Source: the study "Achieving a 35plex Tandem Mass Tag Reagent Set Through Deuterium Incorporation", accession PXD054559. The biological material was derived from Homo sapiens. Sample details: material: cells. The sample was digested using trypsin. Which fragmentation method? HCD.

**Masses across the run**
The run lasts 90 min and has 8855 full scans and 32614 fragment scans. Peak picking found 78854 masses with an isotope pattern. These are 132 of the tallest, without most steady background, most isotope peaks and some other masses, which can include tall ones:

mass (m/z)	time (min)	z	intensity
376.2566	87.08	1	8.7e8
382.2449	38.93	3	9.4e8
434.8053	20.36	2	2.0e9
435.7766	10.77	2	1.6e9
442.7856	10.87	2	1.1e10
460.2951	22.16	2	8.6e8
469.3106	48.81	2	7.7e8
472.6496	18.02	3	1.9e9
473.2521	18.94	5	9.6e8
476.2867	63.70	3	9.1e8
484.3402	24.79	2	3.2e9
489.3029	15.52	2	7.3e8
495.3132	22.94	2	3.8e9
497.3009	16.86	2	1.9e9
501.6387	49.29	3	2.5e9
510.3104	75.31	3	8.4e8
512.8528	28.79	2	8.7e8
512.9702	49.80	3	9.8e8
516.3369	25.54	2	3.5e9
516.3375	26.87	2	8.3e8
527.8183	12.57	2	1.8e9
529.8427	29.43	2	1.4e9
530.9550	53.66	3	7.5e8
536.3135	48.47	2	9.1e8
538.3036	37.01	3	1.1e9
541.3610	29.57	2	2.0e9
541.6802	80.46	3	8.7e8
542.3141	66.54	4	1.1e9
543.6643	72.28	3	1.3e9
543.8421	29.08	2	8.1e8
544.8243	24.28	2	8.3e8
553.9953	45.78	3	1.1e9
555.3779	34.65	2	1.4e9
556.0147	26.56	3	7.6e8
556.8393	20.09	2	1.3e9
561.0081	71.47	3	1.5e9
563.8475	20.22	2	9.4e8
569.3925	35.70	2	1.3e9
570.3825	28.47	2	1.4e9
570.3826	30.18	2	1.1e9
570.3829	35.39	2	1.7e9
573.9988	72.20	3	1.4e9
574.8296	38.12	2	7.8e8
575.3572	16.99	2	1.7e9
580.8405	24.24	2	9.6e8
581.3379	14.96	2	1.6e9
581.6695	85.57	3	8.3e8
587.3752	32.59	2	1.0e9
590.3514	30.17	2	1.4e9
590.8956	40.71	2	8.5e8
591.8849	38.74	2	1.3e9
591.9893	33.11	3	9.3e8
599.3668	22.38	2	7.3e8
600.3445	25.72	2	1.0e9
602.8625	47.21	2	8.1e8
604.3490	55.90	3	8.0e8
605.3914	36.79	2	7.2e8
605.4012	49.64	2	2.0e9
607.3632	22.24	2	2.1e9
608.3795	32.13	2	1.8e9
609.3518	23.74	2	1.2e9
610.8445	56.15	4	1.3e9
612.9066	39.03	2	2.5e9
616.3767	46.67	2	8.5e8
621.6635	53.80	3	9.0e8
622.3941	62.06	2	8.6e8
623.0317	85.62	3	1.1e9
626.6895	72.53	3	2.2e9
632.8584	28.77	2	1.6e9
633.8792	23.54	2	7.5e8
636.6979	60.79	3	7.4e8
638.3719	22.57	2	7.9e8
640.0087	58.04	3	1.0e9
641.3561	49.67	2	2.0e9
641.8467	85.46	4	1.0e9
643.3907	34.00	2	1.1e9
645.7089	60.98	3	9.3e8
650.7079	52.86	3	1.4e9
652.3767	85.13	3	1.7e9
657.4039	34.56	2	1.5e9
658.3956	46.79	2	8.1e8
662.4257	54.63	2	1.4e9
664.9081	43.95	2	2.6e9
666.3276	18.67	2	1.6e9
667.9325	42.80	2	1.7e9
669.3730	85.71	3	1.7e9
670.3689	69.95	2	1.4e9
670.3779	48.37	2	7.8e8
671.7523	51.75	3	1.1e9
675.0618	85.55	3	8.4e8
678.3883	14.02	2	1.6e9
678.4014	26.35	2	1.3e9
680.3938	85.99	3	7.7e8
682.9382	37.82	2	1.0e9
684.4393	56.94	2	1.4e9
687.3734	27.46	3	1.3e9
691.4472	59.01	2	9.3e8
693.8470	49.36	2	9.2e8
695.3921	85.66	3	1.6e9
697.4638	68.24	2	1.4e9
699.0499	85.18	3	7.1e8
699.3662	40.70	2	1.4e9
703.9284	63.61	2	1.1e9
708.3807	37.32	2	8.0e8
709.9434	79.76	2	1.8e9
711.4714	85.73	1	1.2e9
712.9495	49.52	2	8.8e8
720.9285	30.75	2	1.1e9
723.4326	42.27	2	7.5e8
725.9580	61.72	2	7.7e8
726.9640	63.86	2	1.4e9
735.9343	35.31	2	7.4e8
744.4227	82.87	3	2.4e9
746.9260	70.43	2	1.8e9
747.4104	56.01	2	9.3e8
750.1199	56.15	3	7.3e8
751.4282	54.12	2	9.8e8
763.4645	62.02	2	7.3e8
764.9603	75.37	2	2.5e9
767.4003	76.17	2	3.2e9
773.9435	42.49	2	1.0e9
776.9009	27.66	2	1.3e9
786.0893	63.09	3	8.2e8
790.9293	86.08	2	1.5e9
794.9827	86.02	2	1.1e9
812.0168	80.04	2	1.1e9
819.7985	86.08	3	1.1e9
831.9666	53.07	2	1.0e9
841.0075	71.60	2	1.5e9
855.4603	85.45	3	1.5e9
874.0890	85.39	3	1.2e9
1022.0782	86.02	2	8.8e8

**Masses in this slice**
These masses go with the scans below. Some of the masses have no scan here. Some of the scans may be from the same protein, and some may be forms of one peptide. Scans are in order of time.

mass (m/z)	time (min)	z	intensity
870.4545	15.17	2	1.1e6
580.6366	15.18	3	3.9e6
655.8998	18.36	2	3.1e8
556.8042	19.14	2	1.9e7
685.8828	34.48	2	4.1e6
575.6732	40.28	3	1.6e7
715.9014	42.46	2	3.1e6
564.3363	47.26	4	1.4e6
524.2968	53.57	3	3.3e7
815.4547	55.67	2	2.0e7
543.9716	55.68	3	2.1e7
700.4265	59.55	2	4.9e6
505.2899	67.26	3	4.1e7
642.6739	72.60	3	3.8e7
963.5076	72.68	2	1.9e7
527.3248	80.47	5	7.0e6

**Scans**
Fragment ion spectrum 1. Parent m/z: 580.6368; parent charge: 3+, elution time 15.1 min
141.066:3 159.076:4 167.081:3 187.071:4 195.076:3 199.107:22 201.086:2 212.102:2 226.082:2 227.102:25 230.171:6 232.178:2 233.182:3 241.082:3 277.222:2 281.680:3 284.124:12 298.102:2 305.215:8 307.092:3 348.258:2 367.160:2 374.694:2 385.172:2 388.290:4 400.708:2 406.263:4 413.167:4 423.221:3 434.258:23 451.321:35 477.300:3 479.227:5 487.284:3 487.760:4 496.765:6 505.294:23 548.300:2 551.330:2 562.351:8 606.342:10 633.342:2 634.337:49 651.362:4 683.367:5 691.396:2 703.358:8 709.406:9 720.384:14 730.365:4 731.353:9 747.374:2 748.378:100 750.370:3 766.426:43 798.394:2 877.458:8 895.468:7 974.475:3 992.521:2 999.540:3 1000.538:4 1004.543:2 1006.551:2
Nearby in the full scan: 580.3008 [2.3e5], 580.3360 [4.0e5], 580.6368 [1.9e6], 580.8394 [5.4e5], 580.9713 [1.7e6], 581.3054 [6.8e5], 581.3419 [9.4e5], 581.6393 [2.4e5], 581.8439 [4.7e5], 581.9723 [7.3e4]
Call: (tmtpro)-EAENPEGEEK(tmtpro) (confidence 0.99)
Protein: Hepatoma-derived growth factor (HDGF, P51858)
Marked peaks:
* 159.076 = int(EG-CO)
* 187.071 = int(EG)
* 199.107 = int(PE-CO)
* 201.086 = int(AE)
* 212.102 = int(NP)
* 227.102 = int(PE)
* 281.680 = y2-H2O++
* 284.124 = int(PEG)
* 305.215 = tag ion
* 406.263 = a1
* 413.167 = int(PEGE)
* 434.258 = b1
* 451.321 = y1
* 477.300 = a2
* 487.284 = b2-H2O
* 487.760 = y6-H2O++
* 496.765 = y6++
* 505.294 = b2
* 562.351 = y2-H2O
* 606.342 = a3
* 634.337 = b3
* 691.396 = y3-H2O
* 709.406 = y3
* 720.384 = a4
* 730.365 = b4-H2O
* 731.353 = b4-NH3
* 748.378 = b4
* 766.426 = y4
* 877.458 = y5-H2O
* 895.468 = y5
* 974.475 = b6
* 992.521 = y6

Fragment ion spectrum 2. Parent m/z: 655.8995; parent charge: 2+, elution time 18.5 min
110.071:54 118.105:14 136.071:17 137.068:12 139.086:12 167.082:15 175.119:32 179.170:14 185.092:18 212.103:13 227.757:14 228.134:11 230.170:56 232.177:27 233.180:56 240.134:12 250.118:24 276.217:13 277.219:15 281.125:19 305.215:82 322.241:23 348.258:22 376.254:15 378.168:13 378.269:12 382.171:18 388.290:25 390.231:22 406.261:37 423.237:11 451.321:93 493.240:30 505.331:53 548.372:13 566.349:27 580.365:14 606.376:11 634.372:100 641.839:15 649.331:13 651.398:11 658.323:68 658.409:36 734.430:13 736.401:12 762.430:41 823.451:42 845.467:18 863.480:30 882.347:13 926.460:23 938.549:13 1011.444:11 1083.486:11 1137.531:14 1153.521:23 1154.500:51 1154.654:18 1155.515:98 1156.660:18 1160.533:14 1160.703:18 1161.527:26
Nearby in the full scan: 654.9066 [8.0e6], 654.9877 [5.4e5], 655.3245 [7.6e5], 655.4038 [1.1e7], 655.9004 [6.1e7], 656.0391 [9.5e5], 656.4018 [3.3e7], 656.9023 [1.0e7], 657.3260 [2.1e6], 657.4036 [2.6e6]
Call: unidentified

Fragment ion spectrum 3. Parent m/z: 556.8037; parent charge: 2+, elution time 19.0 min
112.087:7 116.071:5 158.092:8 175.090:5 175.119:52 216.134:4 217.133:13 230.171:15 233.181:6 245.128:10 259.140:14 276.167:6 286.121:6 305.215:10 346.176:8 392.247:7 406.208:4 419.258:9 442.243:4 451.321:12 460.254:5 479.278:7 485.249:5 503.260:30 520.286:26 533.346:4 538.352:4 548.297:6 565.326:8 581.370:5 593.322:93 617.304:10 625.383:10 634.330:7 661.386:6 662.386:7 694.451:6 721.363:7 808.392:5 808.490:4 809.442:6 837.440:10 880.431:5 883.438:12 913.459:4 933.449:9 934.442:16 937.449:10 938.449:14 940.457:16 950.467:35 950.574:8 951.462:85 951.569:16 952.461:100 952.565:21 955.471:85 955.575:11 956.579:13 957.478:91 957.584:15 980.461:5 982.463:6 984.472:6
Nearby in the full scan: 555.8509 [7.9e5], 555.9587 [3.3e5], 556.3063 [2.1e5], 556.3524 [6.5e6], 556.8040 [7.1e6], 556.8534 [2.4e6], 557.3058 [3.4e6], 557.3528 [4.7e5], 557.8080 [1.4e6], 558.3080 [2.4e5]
Call: (tmtpro)-SSNPFTR (confidence 0.99)
Protein: Cytochrome c oxidase assembly protein COX11, mitochondrial (COX11, Q9Y6N1)
Marked peaks:
* 112.087 = Imm-R-NH3
* 158.092 = y1-NH3
* 175.119 = y1
* 259.140 = y2-NH3
* 276.167 = y2
* 305.215 = tag ion
* 346.176 = int(PFT)
* 392.247 = b1
* 406.208 = y3-NH3
* 479.278 = b2
* 503.260 = y4-NH3
* 520.286 = y4
* 548.297 = prec-NH3++
* 565.326 = a3
* 593.322 = b3
* 617.304 = y5-NH3
* 634.330 = y5
* 721.363 = y6
* 809.442 = a5
* 837.440 = b5

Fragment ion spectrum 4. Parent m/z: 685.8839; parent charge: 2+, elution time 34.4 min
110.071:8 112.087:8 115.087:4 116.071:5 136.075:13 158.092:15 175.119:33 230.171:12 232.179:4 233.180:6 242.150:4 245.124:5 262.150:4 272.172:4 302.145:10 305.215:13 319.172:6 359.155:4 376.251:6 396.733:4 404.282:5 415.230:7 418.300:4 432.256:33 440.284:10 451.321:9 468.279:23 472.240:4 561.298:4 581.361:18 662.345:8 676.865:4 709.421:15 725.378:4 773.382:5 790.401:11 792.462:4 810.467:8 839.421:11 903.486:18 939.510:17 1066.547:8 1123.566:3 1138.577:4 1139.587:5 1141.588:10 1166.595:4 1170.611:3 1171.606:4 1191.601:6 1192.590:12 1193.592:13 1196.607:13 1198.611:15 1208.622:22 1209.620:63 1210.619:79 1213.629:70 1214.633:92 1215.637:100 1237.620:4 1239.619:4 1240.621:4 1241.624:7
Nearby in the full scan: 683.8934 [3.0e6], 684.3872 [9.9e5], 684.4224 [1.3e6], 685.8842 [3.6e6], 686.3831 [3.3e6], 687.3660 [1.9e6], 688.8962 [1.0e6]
Call: (tmtpro)-YIQTELGSR (confidence 0.99)
Protein: Chondroitin sulfate glucuronyltransferase (CHPF2, Q9P2E5)
Marked peaks:
* 112.087 = Imm-R-NH3
* 136.075 = Imm-Y
* 158.092 = y1-NH3
* 175.119 = y1
* 245.124 = y2-NH3
* 262.150 = y2
* 302.145 = y3-NH3
* 305.215 = tag ion
* 319.172 = y3
* 359.155 = int(QTE)
* 415.230 = y4-NH3
* 432.256 = y4
* 440.284 = a1
* 468.279 = b1
* 472.240 = int(IQTE)
* 561.298 = y5
* 581.361 = b2
* 662.345 = y6
* 709.421 = b3
* 773.382 = y7-NH3
* 790.401 = y7
* 792.462 = b4-H2O
* 810.467 = b4
* 903.486 = y8
* 939.510 = b5

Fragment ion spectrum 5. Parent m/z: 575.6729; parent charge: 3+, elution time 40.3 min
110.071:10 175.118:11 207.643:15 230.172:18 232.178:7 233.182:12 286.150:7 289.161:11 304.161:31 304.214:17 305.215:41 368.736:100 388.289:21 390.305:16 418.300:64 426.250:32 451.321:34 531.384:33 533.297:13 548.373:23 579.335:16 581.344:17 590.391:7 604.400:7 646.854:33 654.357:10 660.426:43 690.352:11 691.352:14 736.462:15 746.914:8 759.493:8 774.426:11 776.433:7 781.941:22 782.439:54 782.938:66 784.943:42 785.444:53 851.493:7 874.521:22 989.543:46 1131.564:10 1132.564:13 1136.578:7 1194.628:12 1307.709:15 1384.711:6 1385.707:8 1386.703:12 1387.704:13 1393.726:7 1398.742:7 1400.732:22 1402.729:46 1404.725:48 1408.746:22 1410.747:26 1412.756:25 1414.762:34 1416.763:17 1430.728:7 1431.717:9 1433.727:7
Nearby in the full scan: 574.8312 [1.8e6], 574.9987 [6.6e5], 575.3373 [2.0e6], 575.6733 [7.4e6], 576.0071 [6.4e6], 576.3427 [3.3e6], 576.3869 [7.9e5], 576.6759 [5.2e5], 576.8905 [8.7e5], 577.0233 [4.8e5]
Call: (tmtpro)-LIEVDDERK(tmtpro) (confidence 0.99)
Protein: Small ribosomal subunit protein eS6 (RPS6, P62753)
Marked peaks:
* 304.214 = y2++
* 305.215 = tag ion
* 368.736 = y3++
* 390.305 = a1
* 418.300 = b1
* 426.250 = y4++
* 451.321 = y1
* 531.384 = b2
* 533.297 = y6++
* 590.391 = y2-NH3
* 654.357 = y8++
* 660.426 = b3
* 736.462 = y3
* 759.493 = b4
* 851.493 = y4
* 874.521 = b5
* 989.543 = b6
* 1194.628 = y7
* 1307.709 = y8

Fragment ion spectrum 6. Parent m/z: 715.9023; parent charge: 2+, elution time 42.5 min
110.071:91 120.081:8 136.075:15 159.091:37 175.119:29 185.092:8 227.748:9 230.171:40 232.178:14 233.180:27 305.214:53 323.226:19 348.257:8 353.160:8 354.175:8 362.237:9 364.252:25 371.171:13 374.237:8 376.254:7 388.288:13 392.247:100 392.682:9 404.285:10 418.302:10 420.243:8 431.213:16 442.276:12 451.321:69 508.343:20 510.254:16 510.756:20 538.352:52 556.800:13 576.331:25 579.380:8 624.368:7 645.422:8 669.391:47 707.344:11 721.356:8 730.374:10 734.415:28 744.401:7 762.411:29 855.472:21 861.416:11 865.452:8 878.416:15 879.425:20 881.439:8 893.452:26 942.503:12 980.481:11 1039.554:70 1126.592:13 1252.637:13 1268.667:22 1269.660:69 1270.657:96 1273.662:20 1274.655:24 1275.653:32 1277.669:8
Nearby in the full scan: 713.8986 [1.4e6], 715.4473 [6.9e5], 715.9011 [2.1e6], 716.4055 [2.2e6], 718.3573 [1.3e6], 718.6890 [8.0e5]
Call: (tmtpro)-SPSWMSK(tmtpro) (confidence 0.99)
Protein: Protein phosphatase Slingshot homolog 1 (SSH1, Q8WYL5)
Marked peaks:
* 159.091 = Imm-W
* 305.214 = tag ion
* 353.160 = int(PSW-H2O)
* 364.252 = a1
* 371.171 = int(PSW)
* 392.247 = b1
* 451.321 = y1
* 538.352 = y2
* 576.331 = b3
* 669.391 = y3
* 734.415 = a4
* 744.401 = b4-H2O
* 762.411 = b4
* 855.472 = y4
* 865.452 = a5
* 893.452 = b5
* 942.503 = y5
* 980.481 = b6
* 1039.554 = y6

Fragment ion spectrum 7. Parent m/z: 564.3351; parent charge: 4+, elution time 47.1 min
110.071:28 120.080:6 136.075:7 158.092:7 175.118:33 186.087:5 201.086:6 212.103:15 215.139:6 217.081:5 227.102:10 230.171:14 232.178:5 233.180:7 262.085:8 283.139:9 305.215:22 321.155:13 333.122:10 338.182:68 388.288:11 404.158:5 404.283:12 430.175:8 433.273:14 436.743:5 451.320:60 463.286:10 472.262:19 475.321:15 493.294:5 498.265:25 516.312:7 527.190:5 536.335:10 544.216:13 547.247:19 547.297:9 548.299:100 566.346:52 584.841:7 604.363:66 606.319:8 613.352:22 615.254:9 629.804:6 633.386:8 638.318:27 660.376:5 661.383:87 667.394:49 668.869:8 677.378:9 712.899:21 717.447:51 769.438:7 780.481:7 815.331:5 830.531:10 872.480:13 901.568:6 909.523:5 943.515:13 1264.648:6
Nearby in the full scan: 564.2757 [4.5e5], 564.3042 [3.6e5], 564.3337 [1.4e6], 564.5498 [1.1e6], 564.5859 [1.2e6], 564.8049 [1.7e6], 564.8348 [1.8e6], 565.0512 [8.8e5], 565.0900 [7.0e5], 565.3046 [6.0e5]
Call: (tmtpro)-VAELLAQGHTK(tmtpro)PPER (confidence 0.99)
Protein: F-box/WD repeat-containing protein 5 (FBXW5, Q969U6)
Marked peaks:
* 110.071 = Imm-H
* 158.092 = y1-NH3
* 175.118 = y1
* 305.215 = tag ion
* 404.283 = b1
* 475.321 = b2
* 498.265 = y4
* 516.312 = y6++
* 584.841 = y7++
* 604.363 = b3
* 613.352 = y8++
* 668.869 = y9-NH3++
* 677.378 = y9++
* 712.899 = y10++
* 717.447 = b4
* 769.438 = y11++
* 830.531 = b5
* 901.568 = b6

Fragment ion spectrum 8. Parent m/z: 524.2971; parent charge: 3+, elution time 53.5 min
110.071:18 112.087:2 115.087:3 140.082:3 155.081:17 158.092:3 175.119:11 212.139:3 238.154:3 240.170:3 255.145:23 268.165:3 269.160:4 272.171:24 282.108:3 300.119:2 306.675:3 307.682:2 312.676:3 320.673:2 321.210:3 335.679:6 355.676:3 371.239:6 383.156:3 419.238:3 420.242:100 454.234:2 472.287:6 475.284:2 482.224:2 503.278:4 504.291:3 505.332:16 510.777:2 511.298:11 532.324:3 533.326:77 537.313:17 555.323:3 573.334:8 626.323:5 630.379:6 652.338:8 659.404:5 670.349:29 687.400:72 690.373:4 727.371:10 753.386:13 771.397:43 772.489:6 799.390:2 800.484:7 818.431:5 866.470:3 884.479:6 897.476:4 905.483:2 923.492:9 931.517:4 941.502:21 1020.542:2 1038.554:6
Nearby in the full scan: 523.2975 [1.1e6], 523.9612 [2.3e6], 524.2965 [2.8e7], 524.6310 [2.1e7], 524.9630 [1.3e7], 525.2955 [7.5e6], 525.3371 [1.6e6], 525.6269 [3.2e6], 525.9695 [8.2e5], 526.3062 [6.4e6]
Call: (tmtpro)-DIPGLTD(-h2o)TTVPR (confidence 0.65); else (tmtpro)-DIPGLTDT(-h2o)TVPR (confidence 0.20)
The site of the modification is ambiguous.
Protein: Small ribosomal subunit protein eS6 (RPS6, P62753)
Marked peaks (best match):
* 112.087 = Imm-R-NH3
* 155.081 = int(PG)
* 158.092 = y1-NH3
* 175.119 = y1
* 255.145 = y2-NH3
* 268.165 = int(IPG)
* 272.171 = y2
* 282.108 = int(TD(-h2o)T-H2O)
* 300.119 = int(TD(-h2o)T)
* 335.679 = y6++
* 371.239 = y3
* 420.242 = b1
* 472.287 = y4
* 505.332 = a2
* 510.777 = y10-H2O++
* 533.326 = b2
* 555.323 = y5-H2O
* 573.334 = y5
* 630.379 = b3
* 652.338 = y6-H2O
* 659.404 = a4
* 670.349 = y6
* 687.400 = b4
* 753.386 = y7-H2O
* 771.397 = y7
* 772.489 = a5
* 800.484 = b5
* 866.470 = y8-H2O
* 884.479 = y8
* 923.492 = y9-H2O
* 941.502 = y9
* 1020.542 = y10-H2O
* 1038.554 = y10

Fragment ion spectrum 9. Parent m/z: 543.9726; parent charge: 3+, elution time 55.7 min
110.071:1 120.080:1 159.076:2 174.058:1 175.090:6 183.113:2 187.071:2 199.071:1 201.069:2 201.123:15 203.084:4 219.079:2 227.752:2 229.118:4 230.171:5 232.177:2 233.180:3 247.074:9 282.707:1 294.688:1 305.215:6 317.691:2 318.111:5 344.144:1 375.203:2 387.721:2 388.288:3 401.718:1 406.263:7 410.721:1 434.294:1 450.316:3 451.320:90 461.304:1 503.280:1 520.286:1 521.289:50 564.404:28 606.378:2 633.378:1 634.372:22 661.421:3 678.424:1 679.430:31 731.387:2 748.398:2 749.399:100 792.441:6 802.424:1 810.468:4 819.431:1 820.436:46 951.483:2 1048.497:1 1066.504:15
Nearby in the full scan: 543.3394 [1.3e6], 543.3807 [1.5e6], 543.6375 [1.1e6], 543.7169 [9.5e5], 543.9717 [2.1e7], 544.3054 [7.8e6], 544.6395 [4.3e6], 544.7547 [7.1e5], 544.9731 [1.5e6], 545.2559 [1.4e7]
Call: (tmtpro)-TDLDAMDIK(tmtpro) (confidence 0.99)
Protein: Chromosome alignment-maintaining phosphoprotein 1 (CHAMP1, Q96JM3)
Marked peaks:
* 159.076 = int(DA-CO)
* 175.090 = int(AM-CO)
* 187.071 = int(DA)
* 201.123 = int(DL-CO)
* 203.084 = int(AM)
* 219.079 = int(MD-CO)
* 229.118 = int(DL)
* 247.074 = int(MD)
* 282.707 = y2++
* 305.215 = tag ion
* 318.111 = int(DAM)
* 344.144 = int(DLD)
* 406.263 = b1
* 434.294 = y1-NH3
* 451.320 = y1
* 503.280 = b2-H2O
* 521.289 = b2
* 564.404 = y2
* 606.378 = a3
* 634.372 = b3
* 661.421 = y3-H2O
* 679.430 = y3
* 731.387 = b4-H2O
* 749.399 = b4
* 792.441 = a5
* 802.424 = b5-H2O
* 810.468 = y4
* 820.436 = b5
* 951.483 = b6
* 1048.497 = b7-H2O
* 1066.504 = b7

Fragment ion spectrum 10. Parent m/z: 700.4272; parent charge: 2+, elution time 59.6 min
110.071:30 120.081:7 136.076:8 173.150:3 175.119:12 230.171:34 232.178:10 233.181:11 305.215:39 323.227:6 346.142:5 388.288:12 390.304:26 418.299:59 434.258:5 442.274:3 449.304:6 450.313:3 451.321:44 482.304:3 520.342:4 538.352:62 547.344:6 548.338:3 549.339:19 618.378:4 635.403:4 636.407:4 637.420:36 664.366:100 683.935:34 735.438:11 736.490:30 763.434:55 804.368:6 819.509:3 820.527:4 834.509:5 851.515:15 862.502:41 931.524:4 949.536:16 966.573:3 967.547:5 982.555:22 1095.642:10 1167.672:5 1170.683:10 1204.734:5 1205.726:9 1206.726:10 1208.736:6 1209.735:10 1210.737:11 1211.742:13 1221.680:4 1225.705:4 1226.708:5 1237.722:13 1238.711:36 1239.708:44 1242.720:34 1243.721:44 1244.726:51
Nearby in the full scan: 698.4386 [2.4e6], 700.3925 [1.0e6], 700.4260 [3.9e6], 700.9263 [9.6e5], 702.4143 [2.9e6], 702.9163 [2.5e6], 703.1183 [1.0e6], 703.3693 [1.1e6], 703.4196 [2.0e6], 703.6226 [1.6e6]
Call: (tmtpro)-LMDVVSK(tmtpro) (confidence 0.99)
Protein: Chondroitin sulfate glucuronyltransferase (CHPF2, Q9P2E5)
Marked peaks:
* 305.215 = tag ion
* 346.142 = int(MDV)
* 390.304 = a1
* 418.299 = b1
* 451.321 = y1
* 520.342 = y2-H2O
* 538.352 = y2
* 549.339 = b2
* 637.420 = y3
* 664.366 = b3
* 735.438 = a4
* 736.490 = y4
* 763.434 = b4
* 834.509 = a5
* 851.515 = y5
* 862.502 = b5
* 931.524 = b6-H2O
* 949.536 = b6
* 982.555 = y6

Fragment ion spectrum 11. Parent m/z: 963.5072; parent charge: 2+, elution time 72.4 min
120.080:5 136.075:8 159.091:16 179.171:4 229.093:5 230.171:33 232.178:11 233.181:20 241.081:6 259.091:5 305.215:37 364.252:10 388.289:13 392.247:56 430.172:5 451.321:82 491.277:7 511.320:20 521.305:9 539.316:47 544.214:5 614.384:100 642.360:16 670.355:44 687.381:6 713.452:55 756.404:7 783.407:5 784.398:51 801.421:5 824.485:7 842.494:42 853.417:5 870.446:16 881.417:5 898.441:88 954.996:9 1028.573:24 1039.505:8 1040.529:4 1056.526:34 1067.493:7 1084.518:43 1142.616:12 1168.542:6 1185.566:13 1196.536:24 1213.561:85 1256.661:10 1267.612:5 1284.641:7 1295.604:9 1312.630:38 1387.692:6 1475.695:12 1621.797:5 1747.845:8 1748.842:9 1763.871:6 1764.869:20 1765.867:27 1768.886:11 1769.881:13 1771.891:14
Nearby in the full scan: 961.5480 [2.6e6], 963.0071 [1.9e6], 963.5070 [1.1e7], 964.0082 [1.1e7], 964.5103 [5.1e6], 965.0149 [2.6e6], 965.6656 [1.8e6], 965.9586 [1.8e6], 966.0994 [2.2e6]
Call: (tmtpro)-SFMNNWEVYK(tmtpro) (confidence 0.99)
Protein: ATP-dependent 6-phosphofructokinase, muscle type (PFKM, P08237)
Marked peaks:
* 120.080 = Imm-F
* 136.075 = Imm-Y
* 159.091 = Imm-W
* 229.093 = int(NN)
* 305.215 = tag ion
* 364.252 = a1
* 392.247 = b1
* 430.172 = int(NWE)
* 451.321 = y1
* 511.320 = a2
* 521.305 = b2-H2O
* 539.316 = b2
* 544.214 = int(NNWE)
* 614.384 = y2
* 642.360 = a3
* 670.355 = b3
* 713.452 = y3
* 756.404 = a4
* 784.398 = b4
* 824.485 = y4-H2O
* 842.494 = y4
* 870.446 = a5
* 881.417 = b5-NH3
* 898.441 = b5
* 954.996 = prec-NH3++
* 1028.573 = y5
* 1056.526 = a6
* 1067.493 = b6-NH3
* 1084.518 = b6
* 1142.616 = y6
* 1185.566 = a7
* 1196.536 = b7-NH3
* 1213.561 = b7
* 1256.661 = y7
* 1284.641 = a8
* 1295.604 = b8-NH3
* 1312.630 = b8
* 1387.692 = y8
* 1475.695 = b9

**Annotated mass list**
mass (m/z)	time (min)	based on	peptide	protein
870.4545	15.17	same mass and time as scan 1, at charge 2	(tmtpro)-EAENPEGEEK(tmtpro)	HDGF
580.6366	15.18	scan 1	(tmtpro)-EAENPEGEEK(tmtpro)	HDGF
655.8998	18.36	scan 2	unknown	-
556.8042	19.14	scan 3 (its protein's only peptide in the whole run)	(tmtpro)-SSNPFTR	COX11 (rests on one peptide)
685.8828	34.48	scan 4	(tmtpro)-YIQTELGSR	CHPF2
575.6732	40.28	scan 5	(tmtpro)-LIEVDDERK(tmtpro)	RPS6
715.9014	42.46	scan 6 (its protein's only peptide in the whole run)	(tmtpro)-SPSWMSK(tmtpro)	SSH1 (rests on one peptide)
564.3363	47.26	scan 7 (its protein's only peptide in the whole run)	(tmtpro)-VAELLAQGHTK(tmtpro)PPER	FBXW5 (rests on one peptide)
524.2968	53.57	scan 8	(tmtpro)-DIPGLTD(-h2o)TTVPR (site uncertain)	RPS6
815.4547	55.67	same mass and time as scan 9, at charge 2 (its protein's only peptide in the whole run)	(tmtpro)-TDLDAMDIK(tmtpro)	CHAMP1 (rests on one peptide)
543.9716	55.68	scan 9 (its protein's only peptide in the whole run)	(tmtpro)-TDLDAMDIK(tmtpro)	CHAMP1 (rests on one peptide)
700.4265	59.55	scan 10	(tmtpro)-LMDVVSK(tmtpro)	CHPF2
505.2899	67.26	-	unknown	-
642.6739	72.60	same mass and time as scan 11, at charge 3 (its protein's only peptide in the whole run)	(tmtpro)-SFMNNWEVYK(tmtpro)	PFKM (rests on one peptide)
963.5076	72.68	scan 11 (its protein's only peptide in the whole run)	(tmtpro)-SFMNNWEVYK(tmtpro)	PFKM (rests on one peptide)
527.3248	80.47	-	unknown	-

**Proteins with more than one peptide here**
- Scans 4 and 10: 2 peptides of Chondroitin sulfate glucuronyltransferase (CHPF2, Q9P2E5). These scans cover residues 91-99 and 576-582 of its 772 residues.
- Scans 5 and 8: 2 peptides of Small ribosomal subunit protein eS6 (RPS6, P62753). These scans cover residues 15-23 and 120-131 of its 249 residues.